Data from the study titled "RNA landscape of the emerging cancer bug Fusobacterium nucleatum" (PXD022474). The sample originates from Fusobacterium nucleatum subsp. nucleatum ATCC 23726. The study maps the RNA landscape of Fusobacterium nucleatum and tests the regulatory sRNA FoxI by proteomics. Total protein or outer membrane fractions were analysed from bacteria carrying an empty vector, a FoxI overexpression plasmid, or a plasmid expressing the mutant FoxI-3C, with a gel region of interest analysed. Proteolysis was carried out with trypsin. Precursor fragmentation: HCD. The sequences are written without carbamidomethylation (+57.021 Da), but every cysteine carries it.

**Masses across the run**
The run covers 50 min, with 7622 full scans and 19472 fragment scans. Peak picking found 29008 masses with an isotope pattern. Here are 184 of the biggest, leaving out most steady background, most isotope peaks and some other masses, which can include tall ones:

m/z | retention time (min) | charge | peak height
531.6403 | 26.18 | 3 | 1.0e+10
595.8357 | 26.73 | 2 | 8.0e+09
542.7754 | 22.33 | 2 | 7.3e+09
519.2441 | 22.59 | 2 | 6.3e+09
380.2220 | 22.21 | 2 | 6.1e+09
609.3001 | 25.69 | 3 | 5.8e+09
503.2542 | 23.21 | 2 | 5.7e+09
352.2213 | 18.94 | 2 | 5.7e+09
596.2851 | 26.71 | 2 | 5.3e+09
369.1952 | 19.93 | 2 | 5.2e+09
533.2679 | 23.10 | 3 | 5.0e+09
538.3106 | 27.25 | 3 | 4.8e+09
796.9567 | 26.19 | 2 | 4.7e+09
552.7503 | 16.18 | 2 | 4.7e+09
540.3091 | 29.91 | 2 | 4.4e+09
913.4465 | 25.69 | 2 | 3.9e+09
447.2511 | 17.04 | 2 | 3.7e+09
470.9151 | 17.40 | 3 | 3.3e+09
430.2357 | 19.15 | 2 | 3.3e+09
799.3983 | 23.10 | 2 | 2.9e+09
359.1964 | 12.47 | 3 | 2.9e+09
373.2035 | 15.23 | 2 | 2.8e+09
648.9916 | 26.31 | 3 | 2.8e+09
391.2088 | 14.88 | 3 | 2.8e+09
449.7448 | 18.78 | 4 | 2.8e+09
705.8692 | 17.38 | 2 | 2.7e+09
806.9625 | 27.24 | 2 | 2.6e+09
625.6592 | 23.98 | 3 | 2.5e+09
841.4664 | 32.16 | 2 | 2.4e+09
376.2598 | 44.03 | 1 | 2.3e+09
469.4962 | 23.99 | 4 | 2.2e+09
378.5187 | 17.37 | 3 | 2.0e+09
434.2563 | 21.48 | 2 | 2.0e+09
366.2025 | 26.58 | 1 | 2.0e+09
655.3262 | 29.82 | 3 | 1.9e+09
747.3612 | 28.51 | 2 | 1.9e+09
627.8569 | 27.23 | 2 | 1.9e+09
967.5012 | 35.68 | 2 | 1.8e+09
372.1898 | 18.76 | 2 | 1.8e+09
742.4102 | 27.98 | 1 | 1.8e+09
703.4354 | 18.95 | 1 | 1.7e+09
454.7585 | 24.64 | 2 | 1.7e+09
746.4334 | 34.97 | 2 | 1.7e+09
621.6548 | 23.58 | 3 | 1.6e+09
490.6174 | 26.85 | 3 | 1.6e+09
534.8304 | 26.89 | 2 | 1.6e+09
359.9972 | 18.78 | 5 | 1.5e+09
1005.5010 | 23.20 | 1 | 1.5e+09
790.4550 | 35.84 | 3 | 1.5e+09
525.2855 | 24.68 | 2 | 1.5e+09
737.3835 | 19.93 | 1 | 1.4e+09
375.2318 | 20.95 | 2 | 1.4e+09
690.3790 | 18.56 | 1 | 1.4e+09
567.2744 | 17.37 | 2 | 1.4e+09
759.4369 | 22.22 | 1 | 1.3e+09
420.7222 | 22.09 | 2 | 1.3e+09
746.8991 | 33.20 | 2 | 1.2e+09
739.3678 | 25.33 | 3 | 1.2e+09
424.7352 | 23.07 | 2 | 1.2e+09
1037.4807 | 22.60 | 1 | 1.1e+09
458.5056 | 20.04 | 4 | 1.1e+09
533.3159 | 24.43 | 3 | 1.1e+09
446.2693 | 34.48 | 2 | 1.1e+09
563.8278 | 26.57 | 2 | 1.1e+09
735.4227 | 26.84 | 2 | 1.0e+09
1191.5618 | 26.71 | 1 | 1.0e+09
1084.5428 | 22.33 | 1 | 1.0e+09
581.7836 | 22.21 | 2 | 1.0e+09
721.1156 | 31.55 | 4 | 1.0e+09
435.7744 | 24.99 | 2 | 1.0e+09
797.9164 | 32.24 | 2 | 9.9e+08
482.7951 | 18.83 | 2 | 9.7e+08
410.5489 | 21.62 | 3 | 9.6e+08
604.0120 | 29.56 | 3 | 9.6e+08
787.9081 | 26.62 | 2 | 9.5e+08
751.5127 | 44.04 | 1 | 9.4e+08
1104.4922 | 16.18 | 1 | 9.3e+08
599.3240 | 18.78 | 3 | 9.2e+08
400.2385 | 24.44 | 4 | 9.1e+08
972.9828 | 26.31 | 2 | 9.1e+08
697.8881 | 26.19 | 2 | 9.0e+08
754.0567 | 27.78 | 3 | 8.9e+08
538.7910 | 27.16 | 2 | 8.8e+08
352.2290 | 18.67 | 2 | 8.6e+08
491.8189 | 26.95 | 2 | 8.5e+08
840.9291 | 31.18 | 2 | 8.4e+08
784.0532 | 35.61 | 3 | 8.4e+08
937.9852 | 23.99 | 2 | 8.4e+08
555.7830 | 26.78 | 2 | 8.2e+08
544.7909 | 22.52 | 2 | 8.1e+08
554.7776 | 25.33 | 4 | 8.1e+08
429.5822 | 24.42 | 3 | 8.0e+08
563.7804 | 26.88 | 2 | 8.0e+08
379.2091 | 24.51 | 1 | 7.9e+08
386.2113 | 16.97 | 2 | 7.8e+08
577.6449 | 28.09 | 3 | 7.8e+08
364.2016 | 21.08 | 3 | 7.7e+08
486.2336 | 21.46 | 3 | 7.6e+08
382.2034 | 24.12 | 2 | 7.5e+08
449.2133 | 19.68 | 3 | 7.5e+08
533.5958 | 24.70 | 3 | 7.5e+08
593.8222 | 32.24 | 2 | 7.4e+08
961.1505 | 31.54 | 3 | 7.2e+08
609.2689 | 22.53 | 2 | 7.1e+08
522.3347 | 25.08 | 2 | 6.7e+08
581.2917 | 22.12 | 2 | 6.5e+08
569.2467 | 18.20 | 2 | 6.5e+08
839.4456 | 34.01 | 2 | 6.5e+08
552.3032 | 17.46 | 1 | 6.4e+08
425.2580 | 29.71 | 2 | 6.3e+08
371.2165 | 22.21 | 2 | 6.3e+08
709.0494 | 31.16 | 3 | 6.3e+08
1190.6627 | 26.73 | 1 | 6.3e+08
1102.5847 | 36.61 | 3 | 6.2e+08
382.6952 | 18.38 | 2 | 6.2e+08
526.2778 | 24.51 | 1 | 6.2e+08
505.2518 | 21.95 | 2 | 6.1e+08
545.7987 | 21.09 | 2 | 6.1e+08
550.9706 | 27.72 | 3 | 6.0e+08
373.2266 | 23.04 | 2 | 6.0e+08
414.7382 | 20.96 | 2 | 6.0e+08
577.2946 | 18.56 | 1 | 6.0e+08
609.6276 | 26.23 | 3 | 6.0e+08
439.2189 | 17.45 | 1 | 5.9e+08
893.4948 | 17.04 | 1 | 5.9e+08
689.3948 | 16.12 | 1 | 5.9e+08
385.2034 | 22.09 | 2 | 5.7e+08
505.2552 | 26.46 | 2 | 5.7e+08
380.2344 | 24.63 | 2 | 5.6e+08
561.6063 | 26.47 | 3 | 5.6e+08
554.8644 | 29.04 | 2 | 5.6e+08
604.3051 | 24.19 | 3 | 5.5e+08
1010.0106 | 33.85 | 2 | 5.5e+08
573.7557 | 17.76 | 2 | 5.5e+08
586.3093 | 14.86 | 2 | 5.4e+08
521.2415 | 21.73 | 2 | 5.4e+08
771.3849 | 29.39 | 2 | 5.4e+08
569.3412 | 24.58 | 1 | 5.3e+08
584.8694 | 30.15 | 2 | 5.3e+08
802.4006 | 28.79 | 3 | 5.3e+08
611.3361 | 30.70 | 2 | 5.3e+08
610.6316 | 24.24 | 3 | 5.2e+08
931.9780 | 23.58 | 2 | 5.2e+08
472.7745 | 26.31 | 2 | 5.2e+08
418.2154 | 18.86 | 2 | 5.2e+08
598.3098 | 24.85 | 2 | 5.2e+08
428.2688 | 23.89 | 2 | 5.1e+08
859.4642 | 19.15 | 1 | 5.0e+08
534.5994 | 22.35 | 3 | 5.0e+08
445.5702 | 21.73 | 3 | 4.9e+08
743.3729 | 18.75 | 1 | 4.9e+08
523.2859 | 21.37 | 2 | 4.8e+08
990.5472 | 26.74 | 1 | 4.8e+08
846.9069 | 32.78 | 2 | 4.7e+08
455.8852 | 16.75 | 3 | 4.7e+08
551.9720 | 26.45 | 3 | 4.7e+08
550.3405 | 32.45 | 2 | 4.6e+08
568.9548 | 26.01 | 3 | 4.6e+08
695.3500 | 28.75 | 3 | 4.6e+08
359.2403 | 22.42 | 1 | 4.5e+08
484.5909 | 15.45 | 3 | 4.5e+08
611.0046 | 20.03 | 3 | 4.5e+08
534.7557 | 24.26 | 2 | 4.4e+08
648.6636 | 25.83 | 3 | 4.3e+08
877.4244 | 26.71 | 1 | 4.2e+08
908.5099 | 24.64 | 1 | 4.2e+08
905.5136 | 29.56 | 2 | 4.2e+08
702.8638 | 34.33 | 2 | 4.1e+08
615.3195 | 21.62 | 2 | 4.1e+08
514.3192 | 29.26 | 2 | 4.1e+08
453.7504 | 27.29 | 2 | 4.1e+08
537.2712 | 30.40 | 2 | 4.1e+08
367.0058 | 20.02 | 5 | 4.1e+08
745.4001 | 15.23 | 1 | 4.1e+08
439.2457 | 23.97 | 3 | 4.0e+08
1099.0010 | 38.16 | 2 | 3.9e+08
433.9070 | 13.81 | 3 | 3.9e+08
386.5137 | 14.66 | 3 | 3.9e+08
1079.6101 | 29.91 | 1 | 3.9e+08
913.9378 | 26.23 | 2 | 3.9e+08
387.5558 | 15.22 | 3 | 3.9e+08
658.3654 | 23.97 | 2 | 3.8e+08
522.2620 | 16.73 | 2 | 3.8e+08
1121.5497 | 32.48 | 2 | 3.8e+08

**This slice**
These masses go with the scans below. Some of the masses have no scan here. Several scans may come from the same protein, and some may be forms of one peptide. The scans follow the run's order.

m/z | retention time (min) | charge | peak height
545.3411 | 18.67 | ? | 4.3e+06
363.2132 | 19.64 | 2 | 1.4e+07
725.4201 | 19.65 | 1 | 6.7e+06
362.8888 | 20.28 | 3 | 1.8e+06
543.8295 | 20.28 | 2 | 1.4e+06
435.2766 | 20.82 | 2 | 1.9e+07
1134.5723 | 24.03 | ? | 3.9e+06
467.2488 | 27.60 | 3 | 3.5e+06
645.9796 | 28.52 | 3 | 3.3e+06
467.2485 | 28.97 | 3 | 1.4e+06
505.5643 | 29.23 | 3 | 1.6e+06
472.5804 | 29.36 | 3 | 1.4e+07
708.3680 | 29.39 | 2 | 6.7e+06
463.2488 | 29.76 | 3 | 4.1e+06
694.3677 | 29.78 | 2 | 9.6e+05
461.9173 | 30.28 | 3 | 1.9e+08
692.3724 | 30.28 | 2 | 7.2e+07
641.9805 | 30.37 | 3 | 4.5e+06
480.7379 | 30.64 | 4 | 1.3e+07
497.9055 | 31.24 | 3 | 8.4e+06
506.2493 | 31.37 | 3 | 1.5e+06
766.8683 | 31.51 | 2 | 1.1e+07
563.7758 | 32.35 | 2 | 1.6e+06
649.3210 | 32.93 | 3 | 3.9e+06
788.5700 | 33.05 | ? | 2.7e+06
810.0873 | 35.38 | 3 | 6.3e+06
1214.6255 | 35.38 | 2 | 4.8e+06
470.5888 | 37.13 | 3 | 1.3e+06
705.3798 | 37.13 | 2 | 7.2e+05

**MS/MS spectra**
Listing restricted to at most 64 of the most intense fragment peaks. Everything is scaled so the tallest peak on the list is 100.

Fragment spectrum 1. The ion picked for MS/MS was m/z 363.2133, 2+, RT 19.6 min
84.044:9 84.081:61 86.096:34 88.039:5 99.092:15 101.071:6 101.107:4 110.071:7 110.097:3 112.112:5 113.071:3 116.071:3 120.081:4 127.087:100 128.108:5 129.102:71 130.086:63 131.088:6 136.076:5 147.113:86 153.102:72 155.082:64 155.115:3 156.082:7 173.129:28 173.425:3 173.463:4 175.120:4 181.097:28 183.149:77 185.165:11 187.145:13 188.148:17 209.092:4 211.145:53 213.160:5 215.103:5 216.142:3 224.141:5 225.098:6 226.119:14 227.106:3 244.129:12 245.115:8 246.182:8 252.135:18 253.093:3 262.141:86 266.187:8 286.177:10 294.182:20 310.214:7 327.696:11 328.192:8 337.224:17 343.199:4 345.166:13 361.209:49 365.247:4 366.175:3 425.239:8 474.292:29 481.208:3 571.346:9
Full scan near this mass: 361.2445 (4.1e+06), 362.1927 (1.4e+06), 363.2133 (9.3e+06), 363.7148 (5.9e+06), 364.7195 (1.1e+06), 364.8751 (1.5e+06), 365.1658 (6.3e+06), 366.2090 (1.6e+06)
First choice: (+26)-AGPIVDK
Match confidence: 85%
Alternatives: none of these [15%]
Source protein: Metallo-beta-lactamase domain protein (HMPREF0397_1186, D5RDA1)
Fragment matches: immonium K-NH3 at 84.081 | immonium L/I at 86.096 | immonium D at 88.039 | immonium K at 101.107 | a2 at 127.087 | y1-H2O at 129.102 | y1-NH3 at 130.086 | y1-NH3 iso1 at 131.088 | y1 at 147.113 | b2 at 155.082 | int. PI-CO at 183.149 | int. IV-CO at 185.165 | int. PI at 211.145 | int. IV at 213.160 | int. VD at 215.103 | a3 at 224.141 | y2-H2O at 244.129 | y2-NH3 at 245.115 | b3 at 252.135 | y2 at 262.141 | y5++ at 286.177 | int. PIV at 310.214 | y3-H2O at 343.199 | y3 at 361.209 | int. PIVD at 425.239 | y4 at 474.292 | y5 at 571.346

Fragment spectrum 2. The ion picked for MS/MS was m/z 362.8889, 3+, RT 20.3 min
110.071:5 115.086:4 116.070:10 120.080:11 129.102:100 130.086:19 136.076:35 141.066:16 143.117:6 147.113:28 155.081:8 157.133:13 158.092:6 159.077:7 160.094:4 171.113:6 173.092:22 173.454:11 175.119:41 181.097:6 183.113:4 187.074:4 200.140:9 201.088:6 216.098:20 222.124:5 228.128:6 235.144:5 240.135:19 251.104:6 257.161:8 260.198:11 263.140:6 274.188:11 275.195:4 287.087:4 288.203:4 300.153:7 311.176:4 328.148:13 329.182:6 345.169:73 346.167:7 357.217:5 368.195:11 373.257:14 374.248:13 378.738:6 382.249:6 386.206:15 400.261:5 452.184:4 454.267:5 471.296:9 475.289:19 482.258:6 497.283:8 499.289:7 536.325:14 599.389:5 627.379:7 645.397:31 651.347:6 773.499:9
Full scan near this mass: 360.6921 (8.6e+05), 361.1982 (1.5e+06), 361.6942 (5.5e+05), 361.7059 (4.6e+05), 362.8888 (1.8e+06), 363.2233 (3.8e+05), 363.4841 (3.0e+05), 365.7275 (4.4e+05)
First choice: LAEKGITNIK
Match confidence: 99%
Source protein: Metallo-beta-lactamase domain protein (HMPREF0397_1186, D5RDA1)
Fragment matches: y1-H2O at 129.102 | y1-NH3 at 130.086 | y1 at 147.113 | a2 at 157.133 | y2 at 260.198 | b7++ at 357.217 | y7-NH3++ at 378.738 | a5 at 471.296 | y4 at 475.289 | b5-NH3 at 482.258 | b5 at 499.289 | y6-H2O at 627.379 | y6 at 645.397 | y7 at 773.499

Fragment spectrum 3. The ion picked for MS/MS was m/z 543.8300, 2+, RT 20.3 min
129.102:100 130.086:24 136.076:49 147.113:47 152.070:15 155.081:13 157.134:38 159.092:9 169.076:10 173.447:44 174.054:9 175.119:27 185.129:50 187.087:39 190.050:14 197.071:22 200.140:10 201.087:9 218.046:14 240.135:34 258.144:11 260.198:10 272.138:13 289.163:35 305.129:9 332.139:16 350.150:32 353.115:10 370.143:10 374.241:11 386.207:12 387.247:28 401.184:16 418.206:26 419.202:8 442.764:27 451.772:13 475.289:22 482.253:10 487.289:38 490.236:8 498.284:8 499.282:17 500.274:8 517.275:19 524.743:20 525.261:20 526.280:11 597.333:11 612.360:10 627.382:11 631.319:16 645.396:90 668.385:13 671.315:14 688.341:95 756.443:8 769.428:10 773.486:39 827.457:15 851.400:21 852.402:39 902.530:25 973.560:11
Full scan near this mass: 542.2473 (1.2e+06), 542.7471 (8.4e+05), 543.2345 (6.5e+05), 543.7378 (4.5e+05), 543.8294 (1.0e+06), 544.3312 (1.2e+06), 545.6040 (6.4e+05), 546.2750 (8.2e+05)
The same neutral mass as scan 2, at another charge and at about the same time. Recurring here: scan 2's b5, y1, y2, y4, y6 and y7.
First choice: LAEKGITNIK
Match confidence: 99%
Source protein: Metallo-beta-lactamase domain protein (HMPREF0397_1186, D5RDA1)
Fragment matches: y1-H2O at 129.102 | y1-NH3 at 130.086 | y1 at 147.113 | a2 at 157.134 | b2 at 185.129 | y2 at 260.198 | y3 at 374.241 | y7++ at 387.247 | y8-H2O++ at 442.764 | y8++ at 451.772 | y4 at 475.289 | b5-NH3 at 482.253 | y9++ at 487.289 | b5 at 499.282 | b6 at 612.360 | y6-H2O at 627.382 | y6 at 645.396 | y7 at 773.486 | b8 at 827.457 | y8 at 902.530 | y9 at 973.560

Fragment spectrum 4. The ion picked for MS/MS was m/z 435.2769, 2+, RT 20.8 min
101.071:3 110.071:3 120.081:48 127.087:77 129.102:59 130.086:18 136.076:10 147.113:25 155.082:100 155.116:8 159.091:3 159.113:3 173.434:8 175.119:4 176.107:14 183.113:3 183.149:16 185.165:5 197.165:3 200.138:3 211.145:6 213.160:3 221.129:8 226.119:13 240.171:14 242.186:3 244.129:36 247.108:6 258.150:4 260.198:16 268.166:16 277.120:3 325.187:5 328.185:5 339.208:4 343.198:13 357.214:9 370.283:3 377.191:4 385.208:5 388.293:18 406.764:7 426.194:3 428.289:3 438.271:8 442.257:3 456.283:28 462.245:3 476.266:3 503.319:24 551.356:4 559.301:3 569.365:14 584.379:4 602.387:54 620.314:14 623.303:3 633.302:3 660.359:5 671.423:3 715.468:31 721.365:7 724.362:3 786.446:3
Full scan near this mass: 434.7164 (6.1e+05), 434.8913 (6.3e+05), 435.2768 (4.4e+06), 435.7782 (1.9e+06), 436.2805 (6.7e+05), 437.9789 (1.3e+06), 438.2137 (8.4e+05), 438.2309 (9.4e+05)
First choice: GPIVDKIK
Match confidence: 99%
Source protein: Metallo-beta-lactamase domain protein (HMPREF0397_1186, D5RDA1)
Fragment matches: a2 at 127.087 | y1-H2O at 129.102 | y1-NH3 at 130.086 | y1 at 147.113 | b2 at 155.082 | int. PI-CO at 183.149 | int. IV-CO at 185.165 | int. PI at 211.145 | int. IV at 213.160 | a3 at 240.171 | y2-H2O at 242.186 | int. DK at 244.129 | y2 at 260.198 | b3 at 268.166 | int. IVD at 328.185 | int. VDK at 343.198 | int. DKI at 357.214 | y3-H2O at 370.283 | y3 at 388.293 | y7++ at 406.764 | int. IVDK at 456.283 | y4 at 503.319 | y5-H2O at 584.379 | y5 at 602.387 | y6 at 715.468

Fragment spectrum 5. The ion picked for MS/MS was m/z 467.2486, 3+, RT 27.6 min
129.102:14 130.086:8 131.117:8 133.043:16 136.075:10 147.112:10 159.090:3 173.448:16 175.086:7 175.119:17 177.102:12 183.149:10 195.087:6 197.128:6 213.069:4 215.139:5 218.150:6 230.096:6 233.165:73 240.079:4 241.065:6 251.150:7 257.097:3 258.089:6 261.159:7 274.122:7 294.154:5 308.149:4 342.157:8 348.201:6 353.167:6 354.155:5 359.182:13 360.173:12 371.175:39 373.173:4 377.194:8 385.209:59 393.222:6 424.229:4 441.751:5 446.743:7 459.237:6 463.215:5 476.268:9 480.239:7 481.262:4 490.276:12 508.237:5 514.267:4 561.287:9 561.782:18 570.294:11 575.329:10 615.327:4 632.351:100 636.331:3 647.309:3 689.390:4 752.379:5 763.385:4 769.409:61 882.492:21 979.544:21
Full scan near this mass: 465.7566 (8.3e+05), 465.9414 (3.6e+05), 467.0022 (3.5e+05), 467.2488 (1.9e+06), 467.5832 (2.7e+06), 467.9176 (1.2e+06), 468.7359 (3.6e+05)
First choice: FICPLHGVVW(ox)R
Match confidence: 90%
Source protein: Metallo-beta-lactamase domain protein (HMPREF0397_1186, D5RDA1)
Fragment matches: immonium C(cam) at 133.043 | immonium W at 159.090 | y1 at 175.119 | int. HG at 195.087 | int. CP-CO at 230.096 | a2 at 233.165 | int. LH at 251.150 | int. CP at 258.089 | b2 at 261.159 | int. IC at 274.122 | int. HGV at 294.154 | int. PLH at 348.201 | y2-H2O at 359.182 | int. ICP at 371.175 | y2 at 377.194 | y6++ at 385.209 | int. HGVV at 393.222 | y7++ at 441.751 | y3-NH3 at 459.237 | y8++ at 490.276 | y9-NH3++ at 561.782 | y9++ at 570.294 | y4 at 575.329 | y5-NH3 at 615.327 | y5 at 632.351 | y6-NH3 at 752.379 | y6 at 769.409 | y7 at 882.492 | y8 at 979.544

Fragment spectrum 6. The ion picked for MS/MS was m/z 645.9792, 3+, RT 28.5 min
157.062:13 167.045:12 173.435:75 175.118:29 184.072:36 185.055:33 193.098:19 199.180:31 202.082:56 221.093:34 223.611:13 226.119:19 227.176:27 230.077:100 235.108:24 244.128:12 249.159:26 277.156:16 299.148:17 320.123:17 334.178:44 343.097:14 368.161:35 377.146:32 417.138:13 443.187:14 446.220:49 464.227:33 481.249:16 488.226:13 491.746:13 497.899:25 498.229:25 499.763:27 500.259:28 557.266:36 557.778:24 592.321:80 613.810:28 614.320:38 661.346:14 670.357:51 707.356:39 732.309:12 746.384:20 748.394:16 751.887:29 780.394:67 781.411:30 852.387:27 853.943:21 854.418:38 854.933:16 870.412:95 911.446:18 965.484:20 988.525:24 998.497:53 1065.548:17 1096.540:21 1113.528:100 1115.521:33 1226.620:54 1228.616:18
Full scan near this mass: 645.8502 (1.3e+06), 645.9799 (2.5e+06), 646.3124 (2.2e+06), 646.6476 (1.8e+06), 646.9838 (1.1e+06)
First choice: NDFGYLIDKYDKW(ox)SR
Match confidence: 35%
Alternatives: NDFGYIIDKYDKW(ox)SR [35%]; none of these [30%]
Leucine and isoleucine cannot be told apart here.
Source protein: Metallo-beta-lactamase domain protein (HMPREF0397_1186, D5RDA1), if the peptide is right
Fragment matches for the first candidate: y1 at 175.118 | int. GY-CO at 193.098 | int. LI-CO at 199.180 | a2 at 202.082 | int. GY at 221.093 | y3-H2O++ at 223.611 | int. LI at 227.176 | b2 at 230.077 | int. DK at 244.128 | int. YL-CO at 249.159 | int. YL at 277.156 | int. DFG at 320.123 | int. GYL at 334.178 | int. FGY at 368.161 | b3 at 377.146 | b4-NH3 at 417.138 | y3-H2O at 446.220 | y3 at 464.227 | int. FGYL at 481.249 | y7++ at 499.763 | y8++ at 557.266 | y4 at 592.321 | y9++ at 613.810 | y10-H2O++ at 661.346 | y10++ at 670.357 | y5 at 707.356 | y11++ at 751.887 | y12++ at 780.394 | y6-H2O at 852.387 | y13++ at 853.943 | y6 at 870.412 | y14++ at 911.446 | y7 at 998.497 | y8 at 1113.528 | y9 at 1226.620

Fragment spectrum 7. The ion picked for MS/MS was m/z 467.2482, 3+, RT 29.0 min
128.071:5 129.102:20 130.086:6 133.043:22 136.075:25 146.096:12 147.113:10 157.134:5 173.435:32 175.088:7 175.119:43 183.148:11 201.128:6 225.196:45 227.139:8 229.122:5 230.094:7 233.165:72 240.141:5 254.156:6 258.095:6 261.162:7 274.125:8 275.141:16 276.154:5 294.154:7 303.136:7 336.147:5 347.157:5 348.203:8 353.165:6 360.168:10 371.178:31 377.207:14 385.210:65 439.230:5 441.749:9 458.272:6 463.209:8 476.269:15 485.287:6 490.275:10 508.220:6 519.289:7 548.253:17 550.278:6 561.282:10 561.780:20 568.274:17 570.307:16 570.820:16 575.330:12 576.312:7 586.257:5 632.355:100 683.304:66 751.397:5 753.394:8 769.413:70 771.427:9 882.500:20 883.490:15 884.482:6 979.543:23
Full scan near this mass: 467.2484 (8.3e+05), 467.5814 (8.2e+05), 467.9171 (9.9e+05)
Same precursor as scan 5. Shared peaks include scan 5's y4, y5, y6, y6++, y7, y7++, y8 and y8++.
First choice: FICPLHGVVW(ox)R
Match confidence: 75%
Alternatives: none of these [25%]
Source protein: Metallo-beta-lactamase domain protein (HMPREF0397_1186, D5RDA1), if the peptide is right
Fragment matches: immonium C(cam) at 133.043 | y1 at 175.119 | a2 at 233.165 | b2 at 261.162 | int. IC at 274.125 | int. PLH at 348.203 | y2-NH3 at 360.168 | int. ICP at 371.178 | y6++ at 385.210 | y7++ at 441.749 | y3 at 476.269 | y8++ at 490.275 | y9-NH3++ at 561.780 | y4 at 575.330 | y5 at 632.355 | y6 at 769.413 | y7 at 882.500 | y8 at 979.543

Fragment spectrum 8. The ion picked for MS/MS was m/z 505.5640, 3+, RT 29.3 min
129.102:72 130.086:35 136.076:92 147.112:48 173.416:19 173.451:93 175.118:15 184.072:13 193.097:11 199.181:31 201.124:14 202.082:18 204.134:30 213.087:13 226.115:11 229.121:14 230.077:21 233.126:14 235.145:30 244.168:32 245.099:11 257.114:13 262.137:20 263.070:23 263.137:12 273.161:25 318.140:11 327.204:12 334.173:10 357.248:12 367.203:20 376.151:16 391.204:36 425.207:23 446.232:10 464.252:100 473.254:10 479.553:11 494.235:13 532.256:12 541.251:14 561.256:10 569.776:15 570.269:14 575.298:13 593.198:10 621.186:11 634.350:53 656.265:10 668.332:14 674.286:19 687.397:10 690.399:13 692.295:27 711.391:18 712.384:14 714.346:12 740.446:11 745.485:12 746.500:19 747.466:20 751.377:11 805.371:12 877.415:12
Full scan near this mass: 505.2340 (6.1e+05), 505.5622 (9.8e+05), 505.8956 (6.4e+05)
First choice: no peptide assigned

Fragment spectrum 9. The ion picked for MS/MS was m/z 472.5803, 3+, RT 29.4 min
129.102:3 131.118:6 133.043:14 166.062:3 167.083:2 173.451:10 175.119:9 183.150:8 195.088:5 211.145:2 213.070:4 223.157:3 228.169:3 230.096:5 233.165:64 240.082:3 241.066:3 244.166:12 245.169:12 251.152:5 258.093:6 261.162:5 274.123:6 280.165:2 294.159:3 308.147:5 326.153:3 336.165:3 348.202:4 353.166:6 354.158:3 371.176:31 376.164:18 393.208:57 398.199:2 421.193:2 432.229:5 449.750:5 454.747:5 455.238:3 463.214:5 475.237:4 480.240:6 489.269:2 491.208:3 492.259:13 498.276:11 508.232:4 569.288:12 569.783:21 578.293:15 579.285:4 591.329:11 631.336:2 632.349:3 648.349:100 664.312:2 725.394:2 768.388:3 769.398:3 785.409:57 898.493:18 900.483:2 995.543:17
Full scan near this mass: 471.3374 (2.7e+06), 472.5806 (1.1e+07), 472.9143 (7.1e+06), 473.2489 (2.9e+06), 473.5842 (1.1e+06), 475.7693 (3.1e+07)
Relative to scan 5, the neutral mass is about 16.00 Da heavier. Shared peaks include scan 5's b2 and y1. Moved by the same mass, divided by the ion's charge: that scan's y4 to 591.329, y5 to 648.349, y6 to 785.409, y6++ to 393.208, y7 to 898.493.
First choice: FICPLHGVVW(diox)R
Match confidence: 90%
Source protein: Metallo-beta-lactamase domain protein (HMPREF0397_1186, D5RDA1)
Fragment matches: immonium C(cam) at 133.043 | y1 at 175.119 | int. PL-CO at 183.150 | int. HG at 195.088 | int. PL at 211.145 | int. LH-CO at 223.157 | int. CP-CO at 230.096 | a2 at 233.165 | int. LH at 251.152 | int. CP at 258.093 | b2 at 261.162 | int. IC at 274.123 | int. HGV at 294.159 | int. PLH at 348.202 | int. ICP at 371.176 | y2-NH3 at 376.164 | y6++ at 393.208 | b3 at 421.193 | y7++ at 449.750 | y3-NH3 at 475.237 | y3 at 492.259 | y8++ at 498.276 | int. CPLH at 508.232 | y9-NH3++ at 569.783 | y9++ at 578.293 | y4 at 591.329 | b5 at 631.336 | y5 at 648.349 | b6 at 768.388 | y6 at 785.409 | y7 at 898.493 | y8 at 995.543

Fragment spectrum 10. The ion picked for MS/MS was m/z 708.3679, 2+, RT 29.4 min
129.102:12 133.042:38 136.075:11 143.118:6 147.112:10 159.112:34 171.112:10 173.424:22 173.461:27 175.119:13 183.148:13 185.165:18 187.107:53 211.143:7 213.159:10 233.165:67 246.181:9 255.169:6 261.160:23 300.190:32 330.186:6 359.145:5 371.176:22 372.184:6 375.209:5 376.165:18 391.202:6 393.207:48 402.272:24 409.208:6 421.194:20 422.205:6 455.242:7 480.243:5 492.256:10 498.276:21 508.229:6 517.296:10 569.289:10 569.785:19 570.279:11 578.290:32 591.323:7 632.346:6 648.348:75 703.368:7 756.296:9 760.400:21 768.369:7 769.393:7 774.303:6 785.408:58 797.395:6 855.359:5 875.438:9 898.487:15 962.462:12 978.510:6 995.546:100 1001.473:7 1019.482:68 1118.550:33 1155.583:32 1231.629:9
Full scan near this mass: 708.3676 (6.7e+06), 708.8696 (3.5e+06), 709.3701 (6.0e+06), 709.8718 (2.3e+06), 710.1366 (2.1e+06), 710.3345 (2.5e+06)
The same neutral mass as scan 9, in a different charge state and at about the same time. Recurring here: scan 9's y4, y5, y6, y6++, y7, y8, y8++ and y9++.
First choice: FICPLHGVVW(diox)R
Match confidence: 90%
Source protein: Metallo-beta-lactamase domain protein (HMPREF0397_1186, D5RDA1)
Fragment matches: immonium C(cam) at 133.042 | y1 at 175.119 | int. PL-CO at 183.148 | int. PL at 211.143 | a2 at 233.165 | b2 at 261.160 | int. ICP at 371.176 | y2-NH3 at 376.165 | y6++ at 393.207 | b3 at 421.194 | y3 at 492.256 | y8++ at 498.276 | y9-NH3++ at 569.785 | y9++ at 578.290 | y4 at 591.323 | y5 at 648.348 | y6-NH3 at 768.369 | y6 at 785.408 | y7 at 898.487 | y8-NH3 at 978.510 | y8 at 995.546 | y9 at 1155.583

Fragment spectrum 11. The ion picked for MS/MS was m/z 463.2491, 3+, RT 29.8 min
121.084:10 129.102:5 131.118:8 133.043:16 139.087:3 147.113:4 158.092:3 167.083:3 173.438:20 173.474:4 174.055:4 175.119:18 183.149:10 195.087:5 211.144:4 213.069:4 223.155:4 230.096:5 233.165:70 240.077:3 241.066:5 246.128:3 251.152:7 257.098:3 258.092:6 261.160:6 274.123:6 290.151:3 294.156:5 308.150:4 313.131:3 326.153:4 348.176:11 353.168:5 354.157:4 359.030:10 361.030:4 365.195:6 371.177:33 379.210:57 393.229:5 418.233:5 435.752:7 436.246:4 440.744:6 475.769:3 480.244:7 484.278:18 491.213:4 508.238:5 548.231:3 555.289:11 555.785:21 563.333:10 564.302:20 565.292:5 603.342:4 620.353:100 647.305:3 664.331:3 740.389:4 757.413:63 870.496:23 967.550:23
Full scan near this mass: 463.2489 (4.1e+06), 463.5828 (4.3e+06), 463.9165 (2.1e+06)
Against scan 5, this peptide measures about 12.00 Da lighter. Recurring here: that scan's b2 and y1. Moved by the same mass, divided by the ion's charge: that scan's y2 to 365.195, y4 to 563.333, y5 to 620.353, y6 to 757.413, y6++ to 379.210.
First choice: FICPLHGVVW(kyn)R
Match confidence: 90%
Source protein: Metallo-beta-lactamase domain protein (HMPREF0397_1186, D5RDA1)
Fragment matches: immonium C(cam) at 133.043 | y1-NH3 at 158.092 | y1 at 175.119 | int. PL-CO at 183.149 | int. HG at 195.087 | int. PL at 211.144 | int. LH-CO at 223.155 | int. CP-CO at 230.096 | a2 at 233.165 | int. IC-CO at 246.128 | int. LH at 251.152 | int. CP at 258.092 | b2 at 261.160 | int. IC at 274.123 | int. VW(kyn) at 290.151 | int. HGV at 294.156 | y2 at 365.195 | int. ICP at 371.177 | y6++ at 379.210 | int. HGVV at 393.229 | y7++ at 435.752 | y8-NH3++ at 475.769 | y8++ at 484.278 | int. CPLH at 508.238 | y9-NH3++ at 555.785 | y4 at 563.333 | y5 at 620.353 | y6-NH3 at 740.389 | y6 at 757.413 | y7 at 870.496 | y8 at 967.550

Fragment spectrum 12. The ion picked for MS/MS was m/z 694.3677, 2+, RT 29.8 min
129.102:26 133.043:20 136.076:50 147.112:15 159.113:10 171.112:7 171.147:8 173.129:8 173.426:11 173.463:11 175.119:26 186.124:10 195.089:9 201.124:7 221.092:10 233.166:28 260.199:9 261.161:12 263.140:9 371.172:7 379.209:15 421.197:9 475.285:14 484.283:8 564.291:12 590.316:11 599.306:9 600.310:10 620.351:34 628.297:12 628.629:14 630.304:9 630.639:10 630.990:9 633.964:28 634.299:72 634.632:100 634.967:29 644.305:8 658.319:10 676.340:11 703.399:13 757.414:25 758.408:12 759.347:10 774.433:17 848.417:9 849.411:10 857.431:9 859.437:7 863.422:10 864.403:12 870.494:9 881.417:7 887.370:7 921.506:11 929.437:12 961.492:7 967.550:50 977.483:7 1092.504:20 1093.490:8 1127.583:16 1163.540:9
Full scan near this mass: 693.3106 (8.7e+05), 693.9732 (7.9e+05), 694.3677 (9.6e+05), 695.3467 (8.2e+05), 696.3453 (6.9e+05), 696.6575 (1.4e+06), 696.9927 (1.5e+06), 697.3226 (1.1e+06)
Same neutral mass as scan 11, in a different charge state and at about the same time. Recurring here: scan 11's b2, y1, y5, y6, y6++, y7, y8 and y8++.
First choice: FICPLHGVVW(kyn)R
Match confidence: 85%
Alternatives: none of these [15%]
Source protein: Metallo-beta-lactamase domain protein (HMPREF0397_1186, D5RDA1)
Fragment matches: immonium C(cam) at 133.043 | y1 at 175.119 | a2 at 233.166 | b2 at 261.161 | y6++ at 379.209 | b3 at 421.197 | y8++ at 484.283 | y9++ at 564.291 | y5 at 620.351 | y6 at 757.414 | y7 at 870.494 | y8 at 967.550 | y9 at 1127.583

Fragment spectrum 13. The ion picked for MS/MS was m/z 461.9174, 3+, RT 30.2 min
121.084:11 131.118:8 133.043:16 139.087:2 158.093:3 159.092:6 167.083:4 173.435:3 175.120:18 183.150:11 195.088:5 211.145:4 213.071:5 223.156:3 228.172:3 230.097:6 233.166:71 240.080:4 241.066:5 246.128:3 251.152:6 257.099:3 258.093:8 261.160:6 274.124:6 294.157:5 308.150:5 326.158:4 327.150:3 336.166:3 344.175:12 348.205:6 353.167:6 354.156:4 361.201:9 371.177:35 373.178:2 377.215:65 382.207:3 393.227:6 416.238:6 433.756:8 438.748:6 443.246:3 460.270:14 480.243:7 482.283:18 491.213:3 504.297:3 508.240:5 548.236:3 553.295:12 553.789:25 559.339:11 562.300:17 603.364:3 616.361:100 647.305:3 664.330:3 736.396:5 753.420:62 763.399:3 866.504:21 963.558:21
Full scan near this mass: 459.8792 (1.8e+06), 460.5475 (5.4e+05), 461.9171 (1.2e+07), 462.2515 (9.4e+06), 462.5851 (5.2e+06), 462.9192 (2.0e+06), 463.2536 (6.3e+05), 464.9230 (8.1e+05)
Against scan 12, the neutral mass is about 3.99 Da lighter. Recurring here: that scan's b2 and y1. Moved by the same mass, divided by the ion's charge: that scan's y5 to 616.361, y6 to 753.420, y6++ to 377.215, y7 to 866.504, y8 to 963.558.
First choice: FICPLHGVVWR
Match confidence: 99%
Source protein: Metallo-beta-lactamase domain protein (HMPREF0397_1186, D5RDA1)
Fragment matches: immonium C(cam) at 133.043 | y1-NH3 at 158.093 | immonium W at 159.092 | y1 at 175.120 | int. PL-CO at 183.150 | int. HG at 195.088 | int. PL at 211.145 | int. LH-CO at 223.156 | int. CP-CO at 230.097 | a2 at 233.166 | int. IC-CO at 246.128 | int. LH at 251.152 | int. CP at 258.093 | b2 at 261.160 | int. IC at 274.124 | int. HGV at 294.157 | y2-NH3 at 344.175 | int. PLH at 348.205 | y2 at 361.201 | int. ICP at 371.177 | y6++ at 377.215 | int. HGVV at 393.227 | y7++ at 433.756 | y3-NH3 at 443.246 | y3 at 460.270 | y8++ at 482.283 | int. PLHGV at 504.297 | int. CPLH at 508.240 | y9-NH3++ at 553.789 | y4 at 559.339 | y9++ at 562.300 | int. PLHGVV at 603.364 | y5 at 616.361 | y6-NH3 at 736.396 | y6 at 753.420 | y7 at 866.504 | y8 at 963.558

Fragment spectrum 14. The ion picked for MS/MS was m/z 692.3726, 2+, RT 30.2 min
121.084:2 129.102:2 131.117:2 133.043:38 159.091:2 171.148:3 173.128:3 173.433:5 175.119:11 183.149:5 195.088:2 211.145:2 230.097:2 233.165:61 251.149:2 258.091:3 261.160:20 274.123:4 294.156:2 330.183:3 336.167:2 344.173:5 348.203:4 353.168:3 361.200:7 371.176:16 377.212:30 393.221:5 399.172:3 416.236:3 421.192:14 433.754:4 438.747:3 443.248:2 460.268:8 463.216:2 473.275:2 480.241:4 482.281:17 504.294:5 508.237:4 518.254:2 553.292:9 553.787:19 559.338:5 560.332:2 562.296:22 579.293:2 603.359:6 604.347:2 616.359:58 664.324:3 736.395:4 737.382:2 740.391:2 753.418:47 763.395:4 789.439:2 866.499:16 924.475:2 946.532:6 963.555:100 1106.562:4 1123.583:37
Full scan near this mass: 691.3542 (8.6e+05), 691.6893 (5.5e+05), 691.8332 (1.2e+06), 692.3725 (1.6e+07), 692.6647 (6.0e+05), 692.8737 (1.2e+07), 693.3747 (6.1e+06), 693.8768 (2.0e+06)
The same neutral mass as scan 13, at another charge and at about the same time. Recurring here: scan 13's y5, y6, y6++, y7, y7++, y8, y8++ and y9++.
First choice: FICPLHGVVWR
Match confidence: 99%
Source protein: Metallo-beta-lactamase domain protein (HMPREF0397_1186, D5RDA1)
Fragment matches: immonium C(cam) at 133.043 | immonium W at 159.091 | y1 at 175.119 | int. PL-CO at 183.149 | int. HG at 195.088 | int. PL at 211.145 | int. CP-CO at 230.097 | a2 at 233.165 | int. LH at 251.149 | int. CP at 258.091 | b2 at 261.160 | int. IC at 274.123 | int. HGV at 294.156 | y2-NH3 at 344.173 | int. PLH at 348.203 | y2 at 361.200 | int. ICP at 371.176 | y6++ at 377.212 | b3 at 421.192 | y7++ at 433.754 | y3 at 460.268 | y8++ at 482.281 | int. PLHGV at 504.294 | int. CPLH at 508.237 | y9-NH3++ at 553.787 | y4 at 559.338 | y9++ at 562.296 | int. PLHGVV at 603.359 | y5 at 616.359 | y6-NH3 at 736.395 | y6 at 753.418 | y7 at 866.499 | b8 at 924.475 | y8-NH3 at 946.532 | y8 at 963.555 | y9-NH3 at 1106.562 | y9 at 1123.583

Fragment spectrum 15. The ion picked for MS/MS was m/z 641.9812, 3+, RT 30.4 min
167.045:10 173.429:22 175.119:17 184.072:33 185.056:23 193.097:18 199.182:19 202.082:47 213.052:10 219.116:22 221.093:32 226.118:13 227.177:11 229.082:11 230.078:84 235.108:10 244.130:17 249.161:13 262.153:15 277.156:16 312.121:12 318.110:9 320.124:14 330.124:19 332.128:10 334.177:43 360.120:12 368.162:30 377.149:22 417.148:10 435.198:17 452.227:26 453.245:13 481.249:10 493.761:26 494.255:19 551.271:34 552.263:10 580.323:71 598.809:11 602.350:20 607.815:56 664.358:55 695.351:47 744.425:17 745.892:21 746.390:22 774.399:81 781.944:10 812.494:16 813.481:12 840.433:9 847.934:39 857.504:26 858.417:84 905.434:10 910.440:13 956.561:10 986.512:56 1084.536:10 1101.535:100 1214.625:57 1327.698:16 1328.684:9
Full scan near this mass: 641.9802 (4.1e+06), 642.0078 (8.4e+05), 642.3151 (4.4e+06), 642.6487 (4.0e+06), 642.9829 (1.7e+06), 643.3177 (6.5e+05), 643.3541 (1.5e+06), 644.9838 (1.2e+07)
First choice: NDFGYLIDKYDKW(kyn)SR
Match confidence: 45%
Alternatives: NDFGYIIDKYDKW(kyn)SR [45%]
Leucine and isoleucine cannot be told apart here.
Source protein: Metallo-beta-lactamase domain protein (HMPREF0397_1186, D5RDA1)
Fragment matches for the first candidate: y1 at 175.119 | int. GY-CO at 193.097 | int. LI-CO at 199.182 | a2 at 202.082 | b2-NH3 at 213.052 | int. GY at 221.093 | int. LI at 227.177 | b2 at 230.078 | int. DK at 244.130 | int. YL-CO at 249.161 | y2 at 262.153 | int. YL at 277.156 | int. DFG at 320.124 | int. GYL at 334.177 | b3-NH3 at 360.120 | int. FGY at 368.162 | b3 at 377.149 | b4-NH3 at 417.148 | y3-NH3 at 435.198 | y3 at 452.227 | int. FGYL at 481.249 | y7++ at 493.761 | y8++ at 551.271 | y4 at 580.323 | y9-H2O++ at 598.809 | y9++ at 607.815 | y10++ at 664.358 | y5 at 695.351 | y11++ at 745.892 | y11++ iso1 at 746.390 | y12++ at 774.399 | y13++ at 847.934 | y6 at 858.417 | y7 at 986.512 | y8 at 1101.535 | y9 at 1214.625 | y10 at 1327.698

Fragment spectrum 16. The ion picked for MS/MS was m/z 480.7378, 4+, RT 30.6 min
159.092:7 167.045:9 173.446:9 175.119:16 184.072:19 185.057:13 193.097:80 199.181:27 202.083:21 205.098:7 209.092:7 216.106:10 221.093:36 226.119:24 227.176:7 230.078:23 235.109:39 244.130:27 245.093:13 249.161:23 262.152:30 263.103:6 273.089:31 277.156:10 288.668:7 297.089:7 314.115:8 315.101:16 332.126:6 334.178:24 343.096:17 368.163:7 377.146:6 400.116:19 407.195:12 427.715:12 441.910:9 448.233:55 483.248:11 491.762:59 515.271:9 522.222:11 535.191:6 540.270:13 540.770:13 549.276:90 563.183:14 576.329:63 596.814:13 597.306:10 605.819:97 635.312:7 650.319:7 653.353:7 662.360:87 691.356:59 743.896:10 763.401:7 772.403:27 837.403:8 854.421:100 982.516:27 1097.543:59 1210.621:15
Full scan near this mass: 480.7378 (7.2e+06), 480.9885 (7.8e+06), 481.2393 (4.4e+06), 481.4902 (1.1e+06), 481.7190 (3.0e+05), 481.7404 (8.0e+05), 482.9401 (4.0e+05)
First choice: NDFGYLIDKYDKWSR
Match confidence: 50%
Alternatives: NDFGYIIDKYDKWSR [50%]
Leucine and isoleucine cannot be told apart here.
Source protein: Metallo-beta-lactamase domain protein (HMPREF0397_1186, D5RDA1)
Fragment matches for the first candidate: immonium W at 159.092 | y1 at 175.119 | int. GY-CO at 193.097 | int. LI-CO at 199.181 | a2 at 202.083 | int. FG at 205.098 | y3-NH3++ at 216.106 | int. GY at 221.093 | int. LI at 227.176 | b2 at 230.078 | int. DF-CO at 235.109 | int. DK at 244.130 | int. YL-CO at 249.161 | y2 at 262.152 | int. DF at 263.103 | int. YL at 277.156 | y4++ at 288.668 | int. GYL at 334.178 | int. FGY at 368.163 | b3 at 377.146 | int. DKY at 407.195 | y6++ at 427.715 | y10+++ at 441.910 | y3 at 448.233 | y7-NH3++ at 483.248 | y7++ at 491.762 | y12+++ at 515.271 | int. DKYD at 522.222 | y8-H2O++ at 540.270 | y8-H2O++ iso1 at 540.770 | y8++ at 549.276 | y4 at 576.329 | y9-H2O++ at 596.814 | y9-NH3++ at 597.306 | y9++ at 605.819 | y10-H2O++ at 653.353 | y10++ at 662.360 | y5 at 691.356 | y11++ at 743.896 | y12-H2O++ at 763.401 | y12++ at 772.403 | y6 at 854.421 | y7 at 982.516 | y8 at 1097.543 | y9 at 1210.621

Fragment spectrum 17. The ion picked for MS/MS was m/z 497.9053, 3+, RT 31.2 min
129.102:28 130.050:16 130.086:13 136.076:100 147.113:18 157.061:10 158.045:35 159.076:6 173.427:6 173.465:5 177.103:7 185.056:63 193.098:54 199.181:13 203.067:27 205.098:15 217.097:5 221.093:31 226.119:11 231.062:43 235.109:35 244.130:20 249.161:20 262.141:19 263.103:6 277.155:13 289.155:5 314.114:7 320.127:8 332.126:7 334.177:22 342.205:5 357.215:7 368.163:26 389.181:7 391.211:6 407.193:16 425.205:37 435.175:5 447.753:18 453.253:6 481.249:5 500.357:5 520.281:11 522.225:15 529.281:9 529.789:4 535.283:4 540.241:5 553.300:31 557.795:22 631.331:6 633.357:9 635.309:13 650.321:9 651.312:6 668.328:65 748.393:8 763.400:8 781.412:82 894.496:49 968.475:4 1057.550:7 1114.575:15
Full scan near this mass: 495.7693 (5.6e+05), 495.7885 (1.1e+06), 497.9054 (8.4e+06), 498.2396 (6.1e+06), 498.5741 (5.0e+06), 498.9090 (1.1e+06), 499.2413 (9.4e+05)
First choice: N(deam)DFGYLIDKYDK
Match confidence: 50%
Alternatives: N(deam)DFGYIIDKYDK [50%]
Leucine and isoleucine cannot be told apart here.
Source protein: Metallo-beta-lactamase domain protein (HMPREF0397_1186, D5RDA1)
Fragment matches for the first candidate: y1-H2O at 129.102 | y1-NH3 at 130.086 | immonium Y at 136.076 | y1 at 147.113 | int. FG-CO at 177.103 | int. GY-CO at 193.098 | a2 at 203.067 | int. FG at 205.098 | int. GY at 221.093 | b2 at 231.062 | int. DF-CO at 235.109 | y2-H2O at 244.130 | y2 at 262.141 | int. DF at 263.103 | y4++ at 277.155 | int. DFG at 320.127 | int. GYL at 334.177 | int. LID at 342.205 | int. IDK at 357.215 | int. FGY at 368.163 | y6++ at 391.211 | y3-H2O at 407.193 | y3 at 425.205 | y7++ at 447.753 | int. FGYL at 481.249 | y8-H2O++ at 520.281 | int. DKYD at 522.225 | y8++ at 529.281 | y4 at 553.300 | y9++ at 557.795 | y10++ at 631.331 | y5-H2O at 650.321 | y5 at 668.328 | y6-H2O at 763.400 | y6 at 781.412 | y7 at 894.496 | y8 at 1057.550 | y9 at 1114.575

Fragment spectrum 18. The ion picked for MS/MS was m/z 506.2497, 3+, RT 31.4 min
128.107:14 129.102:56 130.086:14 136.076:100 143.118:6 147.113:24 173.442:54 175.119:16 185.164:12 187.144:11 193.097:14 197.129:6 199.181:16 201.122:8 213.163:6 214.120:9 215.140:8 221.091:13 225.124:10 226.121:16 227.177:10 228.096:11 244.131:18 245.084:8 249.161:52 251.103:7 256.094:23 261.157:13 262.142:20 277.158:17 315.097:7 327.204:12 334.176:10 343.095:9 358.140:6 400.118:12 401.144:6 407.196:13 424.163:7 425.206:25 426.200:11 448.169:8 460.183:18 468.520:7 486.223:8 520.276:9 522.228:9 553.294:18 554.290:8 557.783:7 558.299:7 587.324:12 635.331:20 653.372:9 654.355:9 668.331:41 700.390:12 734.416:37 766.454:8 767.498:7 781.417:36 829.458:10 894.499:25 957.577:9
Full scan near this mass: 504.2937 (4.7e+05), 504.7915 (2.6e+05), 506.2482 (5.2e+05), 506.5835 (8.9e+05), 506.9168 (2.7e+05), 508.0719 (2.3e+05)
First choice: (+26)-NDFGYLIDKYDK
Match confidence: 45%
Alternatives: (+26)-NDFGYIIDKYDK [45%]
Leucine and isoleucine cannot be told apart here.
Source protein: Metallo-beta-lactamase domain protein (HMPREF0397_1186, D5RDA1)
Fragment matches for the first candidate: y1-H2O at 129.102 | y1-NH3 at 130.086 | immonium Y at 136.076 | y1 at 147.113 | int. LI-CO at 199.181 | int. LI at 227.177 | a2 at 228.096 | y2-H2O at 244.131 | b2 at 256.094 | y2 at 262.142 | y4++ at 277.158 | int. GYL at 334.176 | y3-H2O at 407.196 | y3 at 425.206 | b4 at 460.183 | y8-H2O++ at 520.276 | y4 at 553.294 | y9++ at 557.783 | y5 at 668.331 | y6 at 781.417 | y7 at 894.499

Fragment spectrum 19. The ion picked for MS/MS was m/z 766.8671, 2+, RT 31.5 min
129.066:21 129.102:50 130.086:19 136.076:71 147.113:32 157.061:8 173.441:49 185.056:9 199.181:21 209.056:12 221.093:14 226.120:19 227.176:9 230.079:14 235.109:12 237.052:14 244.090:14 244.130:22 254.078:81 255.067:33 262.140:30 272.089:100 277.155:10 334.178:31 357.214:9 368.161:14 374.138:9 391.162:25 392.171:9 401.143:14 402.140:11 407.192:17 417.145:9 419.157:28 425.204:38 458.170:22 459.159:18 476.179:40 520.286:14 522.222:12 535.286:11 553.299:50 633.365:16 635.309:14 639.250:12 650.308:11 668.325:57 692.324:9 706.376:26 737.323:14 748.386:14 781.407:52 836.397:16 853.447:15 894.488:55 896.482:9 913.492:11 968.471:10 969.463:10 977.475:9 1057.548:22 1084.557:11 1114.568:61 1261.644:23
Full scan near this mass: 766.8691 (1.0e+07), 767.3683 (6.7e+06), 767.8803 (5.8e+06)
First choice: (ac)-NDFGYLIDKYDK
Match confidence: 45%
Alternatives: (ac)-NDFGYIIDKYDK [45%]
Leucine and isoleucine cannot be told apart here.
Source protein: Metallo-beta-lactamase domain protein (HMPREF0397_1186, D5RDA1)
Fragment matches for the first candidate: a1 at 129.066 | y1-H2O at 129.102 | y1-NH3 at 130.086 | immonium Y at 136.076 | y1 at 147.113 | b1 at 157.061 | int. LI-CO at 199.181 | int. GY at 221.093 | int. LI at 227.176 | a2 at 244.090 | y2-H2O at 244.130 | b2-H2O at 254.078 | y2 at 262.140 | b2 at 272.089 | int. YL at 277.155 | int. GYL at 334.178 | int. IDK at 357.214 | int. FGY at 368.161 | a3 at 391.162 | b3-H2O at 401.143 | y3-H2O at 407.192 | b3 at 419.157 | y3 at 425.204 | b4-H2O at 458.170 | b4 at 476.179 | int. DKYD at 522.222 | y4-H2O at 535.286 | y4 at 553.299 | y5-H2O at 650.308 | y5 at 668.325 | y6 at 781.407 | y7 at 894.488 | y8 at 1057.548 | y9 at 1114.568 | y10 at 1261.644

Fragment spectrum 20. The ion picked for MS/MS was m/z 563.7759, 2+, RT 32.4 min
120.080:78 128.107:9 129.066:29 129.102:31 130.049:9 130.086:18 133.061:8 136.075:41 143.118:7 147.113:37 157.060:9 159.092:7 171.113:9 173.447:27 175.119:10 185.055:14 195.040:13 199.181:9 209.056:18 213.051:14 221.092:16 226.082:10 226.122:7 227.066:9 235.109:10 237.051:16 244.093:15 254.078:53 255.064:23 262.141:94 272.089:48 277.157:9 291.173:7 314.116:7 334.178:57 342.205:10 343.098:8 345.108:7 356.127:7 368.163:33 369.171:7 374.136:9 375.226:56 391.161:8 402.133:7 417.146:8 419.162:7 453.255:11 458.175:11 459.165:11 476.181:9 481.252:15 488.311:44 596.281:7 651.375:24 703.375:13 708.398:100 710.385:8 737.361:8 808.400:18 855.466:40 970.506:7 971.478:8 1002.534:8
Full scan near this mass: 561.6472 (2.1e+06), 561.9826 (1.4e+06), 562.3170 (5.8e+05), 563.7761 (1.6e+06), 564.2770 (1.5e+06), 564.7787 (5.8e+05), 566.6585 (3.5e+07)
First choice: (ac)-NDFGYLIDK
Match confidence: 45%
Alternatives: (ac)-NDFGYIIDK [45%]; none of these [10%]
Leucine and isoleucine cannot be told apart here.
Source protein: Metallo-beta-lactamase domain protein (HMPREF0397_1186, D5RDA1)
Fragment matches for the first candidate: immonium F at 120.080 | a1 at 129.066 | y1-H2O at 129.102 | y1-NH3 at 130.086 | immonium Y at 136.075 | y1 at 147.113 | b1 at 157.060 | int. GY at 221.092 | a2 at 244.093 | b2-H2O at 254.078 | b2-NH3 at 255.064 | y2 at 262.141 | b2 at 272.089 | int. YL at 277.157 | int. GYL at 334.178 | int. LID at 342.205 | int. FGY at 368.163 | y3 at 375.226 | a3 at 391.161 | b3-NH3 at 402.133 | b3 at 419.162 | b4-H2O at 458.175 | b4 at 476.181 | y4 at 488.311 | y5 at 651.375 | y6 at 708.398 | y7 at 855.466 | y8 at 970.506

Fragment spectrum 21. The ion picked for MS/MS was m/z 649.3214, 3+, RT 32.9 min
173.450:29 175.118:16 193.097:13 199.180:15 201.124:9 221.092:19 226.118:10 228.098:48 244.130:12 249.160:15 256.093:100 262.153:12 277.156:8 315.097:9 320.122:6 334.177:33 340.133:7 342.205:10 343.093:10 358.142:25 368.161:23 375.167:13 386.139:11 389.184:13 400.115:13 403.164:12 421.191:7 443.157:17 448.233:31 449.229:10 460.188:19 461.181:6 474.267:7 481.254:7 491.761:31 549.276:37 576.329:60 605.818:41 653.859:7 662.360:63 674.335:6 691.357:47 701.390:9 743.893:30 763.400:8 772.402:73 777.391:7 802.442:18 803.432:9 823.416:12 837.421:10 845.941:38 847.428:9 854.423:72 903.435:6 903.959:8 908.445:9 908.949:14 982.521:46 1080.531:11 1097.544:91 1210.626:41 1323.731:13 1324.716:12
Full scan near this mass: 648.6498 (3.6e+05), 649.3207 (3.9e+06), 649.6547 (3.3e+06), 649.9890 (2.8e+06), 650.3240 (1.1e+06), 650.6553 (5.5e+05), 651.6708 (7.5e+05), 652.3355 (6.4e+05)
First choice: (+26)-NDFGYLIDKYDKWSR
Match confidence: 40%
Alternatives: (+26)-NDFGYIIDKYDKWSR [40%]; none of these [20%]
Leucine and isoleucine cannot be told apart here.
Source protein: Metallo-beta-lactamase domain protein (HMPREF0397_1186, D5RDA1)
Fragment matches for the first candidate: y1 at 175.118 | int. GY-CO at 193.097 | int. GY at 221.092 | a2 at 228.098 | int. DK at 244.130 | int. YL-CO at 249.160 | b2 at 256.093 | y2 at 262.153 | int. YL at 277.156 | int. GYL at 334.177 | int. LID at 342.205 | int. FGY at 368.161 | a3 at 375.167 | b3-NH3 at 386.139 | b3 at 403.164 | b4-NH3 at 443.157 | y3 at 448.233 | b4 at 460.188 | y7++ at 491.761 | y8++ at 549.276 | y4 at 576.329 | y9++ at 605.818 | y10++ at 662.360 | y5-NH3 at 674.335 | y5 at 691.357 | y11++ at 743.893 | y12-H2O++ at 763.400 | y12++ at 772.402 | y13-NH3++ at 837.421 | y13++ at 845.941 | y6 at 854.423 | y7 at 982.521 | y8-NH3 at 1080.531 | y8 at 1097.544 | y9 at 1210.626 | y10 at 1323.731

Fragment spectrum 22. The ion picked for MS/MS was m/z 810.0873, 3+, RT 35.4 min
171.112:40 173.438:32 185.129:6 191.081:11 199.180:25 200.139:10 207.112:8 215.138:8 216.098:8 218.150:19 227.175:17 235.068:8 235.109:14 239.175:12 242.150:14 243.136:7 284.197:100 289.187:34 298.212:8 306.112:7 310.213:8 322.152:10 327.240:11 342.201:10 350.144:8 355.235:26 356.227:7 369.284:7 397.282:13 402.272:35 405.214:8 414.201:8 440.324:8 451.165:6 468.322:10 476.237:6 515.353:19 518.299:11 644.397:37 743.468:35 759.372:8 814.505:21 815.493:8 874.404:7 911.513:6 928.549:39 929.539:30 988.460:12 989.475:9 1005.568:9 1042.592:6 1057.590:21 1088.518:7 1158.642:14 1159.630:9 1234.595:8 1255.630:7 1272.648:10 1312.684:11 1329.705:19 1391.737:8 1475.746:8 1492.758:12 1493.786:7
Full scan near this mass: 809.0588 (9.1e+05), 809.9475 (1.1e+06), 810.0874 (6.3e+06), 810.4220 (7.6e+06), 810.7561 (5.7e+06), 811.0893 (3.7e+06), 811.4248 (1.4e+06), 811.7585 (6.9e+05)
First choice: GILIAYASM(ox)YGNTENAVEILAAK
Match confidence: 99%
Source protein: Metallo-beta-lactamase domain protein (HMPREF0397_1186, D5RDA1)
Fragment matches: b2 at 171.112 | int. IA at 185.129 | int. IL-CO at 199.180 | y2-H2O at 200.139 | int. AY-CO at 207.112 | int. EI-CO at 215.138 | int. NT at 216.098 | y2 at 218.150 | int. IL at 227.175 | int. AY at 235.109 | int. EI at 243.136 | b3 at 284.197 | y3 at 289.187 | int. LIA at 298.212 | int. ASM(ox) at 306.112 | int. VEI at 342.201 | a4 at 369.284 | b4 at 397.282 | y4 at 402.272 | int. ENAV at 414.201 | a5 at 440.324 | b5 at 468.322 | y5 at 515.353 | y6 at 644.397 | y7 at 743.468 | y8 at 814.505 | y9-NH3 at 911.513 | y9 at 928.549 | y10 at 1057.590 | y11 at 1158.642 | y13-NH3 at 1312.684 | y13 at 1329.705 | y14-NH3 at 1475.746 | y14 at 1492.758

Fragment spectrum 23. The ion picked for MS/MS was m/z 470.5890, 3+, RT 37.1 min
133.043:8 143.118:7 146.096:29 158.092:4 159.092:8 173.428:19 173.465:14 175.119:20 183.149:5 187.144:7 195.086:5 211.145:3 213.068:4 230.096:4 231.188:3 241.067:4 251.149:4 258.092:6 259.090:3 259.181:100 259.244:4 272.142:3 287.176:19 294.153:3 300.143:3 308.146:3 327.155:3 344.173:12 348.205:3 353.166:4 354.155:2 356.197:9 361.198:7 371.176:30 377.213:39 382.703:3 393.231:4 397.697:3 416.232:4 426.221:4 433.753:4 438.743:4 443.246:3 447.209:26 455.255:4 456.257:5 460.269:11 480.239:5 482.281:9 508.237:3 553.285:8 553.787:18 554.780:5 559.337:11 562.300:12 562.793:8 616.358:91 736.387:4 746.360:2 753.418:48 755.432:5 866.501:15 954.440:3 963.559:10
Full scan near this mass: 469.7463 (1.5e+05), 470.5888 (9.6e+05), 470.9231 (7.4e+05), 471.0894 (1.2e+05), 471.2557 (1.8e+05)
Relative to scan 14, the neutral mass is about 26.01 Da heavier. Shared peaks include that scan's y5, y6, y6++, y7, y7++, y8, y8++ and y9++. Moved by the same mass: that scan's b2 to 287.176, b3 to 447.209.
First choice: (+26)-FICPLHGVVWR
Match confidence: 85%
Alternatives: none of these [15%]
Source protein: Metallo-beta-lactamase domain protein (HMPREF0397_1186, D5RDA1)
Fragment matches: immonium C(cam) at 133.043 | a1 at 146.096 | y1-NH3 at 158.092 | immonium W at 159.092 | y1 at 175.119 | int. PL-CO at 183.149 | int. HG at 195.086 | int. PL at 211.145 | int. CP-CO at 230.096 | int. LH at 251.149 | int. CP at 258.092 | a2 at 259.181 | b2 at 287.176 | y2-NH3 at 344.173 | int. PLH at 348.205 | y2 at 361.198 | int. ICP at 371.176 | y6++ at 377.213 | b7++ at 426.221 | y7++ at 433.753 | y3-NH3 at 443.246 | b3 at 447.209 | y3 at 460.269 | y8++ at 482.281 | int. CPLH at 508.237 | y9-NH3++ at 553.787 | y4 at 559.337 | y9++ at 562.300 | y5 at 616.358 | y6-NH3 at 736.387 | y6 at 753.418 | y7 at 866.501 | y8 at 963.559

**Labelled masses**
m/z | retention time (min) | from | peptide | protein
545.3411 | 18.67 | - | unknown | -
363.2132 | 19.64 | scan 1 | (+26)-AGPIVDK | Metallo-beta-lactamase domain protein (D5RDA1)
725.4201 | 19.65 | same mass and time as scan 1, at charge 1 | (+26)-AGPIVDK | Metallo-beta-lactamase domain protein (D5RDA1)
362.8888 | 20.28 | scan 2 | LAEKGITNIK | Metallo-beta-lactamase domain protein (D5RDA1)
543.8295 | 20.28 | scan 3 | LAEKGITNIK | Metallo-beta-lactamase domain protein (D5RDA1)
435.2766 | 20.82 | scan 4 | GPIVDKIK | Metallo-beta-lactamase domain protein (D5RDA1)
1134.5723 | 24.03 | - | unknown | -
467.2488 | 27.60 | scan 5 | FICPLHGVVW(ox)R | Metallo-beta-lactamase domain protein (D5RDA1)
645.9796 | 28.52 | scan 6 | NDFGYLIDKYDKW(ox)SR (only a guess) | Metallo-beta-lactamase domain protein (D5RDA1), if the peptide is right
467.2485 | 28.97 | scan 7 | FICPLHGVVW(ox)R (uncertain) | Metallo-beta-lactamase domain protein (D5RDA1), if the peptide is right
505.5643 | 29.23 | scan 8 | unknown | -
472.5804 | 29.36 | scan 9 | FICPLHGVVW(diox)R | Metallo-beta-lactamase domain protein (D5RDA1)
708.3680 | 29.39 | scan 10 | FICPLHGVVW(diox)R | Metallo-beta-lactamase domain protein (D5RDA1)
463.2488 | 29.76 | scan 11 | FICPLHGVVW(kyn)R | Metallo-beta-lactamase domain protein (D5RDA1)
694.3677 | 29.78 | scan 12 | FICPLHGVVW(kyn)R | Metallo-beta-lactamase domain protein (D5RDA1)
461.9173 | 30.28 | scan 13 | FICPLHGVVWR | Metallo-beta-lactamase domain protein (D5RDA1)
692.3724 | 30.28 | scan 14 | FICPLHGVVWR | Metallo-beta-lactamase domain protein (D5RDA1)
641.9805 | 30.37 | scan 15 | NDFGYLIDKYDKW(kyn)SR (I or L uncertain) | Metallo-beta-lactamase domain protein (D5RDA1)
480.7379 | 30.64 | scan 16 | NDFGYLIDKYDKWSR (I or L uncertain) | Metallo-beta-lactamase domain protein (D5RDA1)
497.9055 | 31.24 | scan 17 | N(deam)DFGYLIDKYDK (I or L uncertain) | Metallo-beta-lactamase domain protein (D5RDA1)
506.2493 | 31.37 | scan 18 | (+26)-NDFGYLIDKYDK (I or L uncertain) | Metallo-beta-lactamase domain protein (D5RDA1)
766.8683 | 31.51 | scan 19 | (ac)-NDFGYLIDKYDK (I or L uncertain) | Metallo-beta-lactamase domain protein (D5RDA1)
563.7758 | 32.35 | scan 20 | (ac)-NDFGYLIDK (I or L uncertain) | Metallo-beta-lactamase domain protein (D5RDA1)
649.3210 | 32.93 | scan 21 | (+26)-NDFGYLIDKYDKWSR (I or L uncertain) | Metallo-beta-lactamase domain protein (D5RDA1)
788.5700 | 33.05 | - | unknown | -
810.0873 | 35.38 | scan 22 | GILIAYASM(ox)YGNTENAVEILAAK | Metallo-beta-lactamase domain protein (D5RDA1)
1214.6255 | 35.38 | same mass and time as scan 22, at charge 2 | GILIAYASM(ox)YGNTENAVEILAAK | Metallo-beta-lactamase domain protein (D5RDA1)
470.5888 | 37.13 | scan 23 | (+26)-FICPLHGVVWR | Metallo-beta-lactamase domain protein (D5RDA1)
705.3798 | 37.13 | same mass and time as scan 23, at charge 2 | (+26)-FICPLHGVVWR | Metallo-beta-lactamase domain protein (D5RDA1)

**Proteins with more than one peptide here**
- Scans 1, 2, 3, 4, 5, 9, 10, 11, 12, 13, 14, 15, 16, 17, 18, 19, 20, 21, 22 and 23: 8 peptides of Metallo-beta-lactamase domain protein (HMPREF0397_1186, D5RDA1). These scans cover residues 217-251 and 258-290 of its 405 residues. Scans 6 and 7 may belong here too.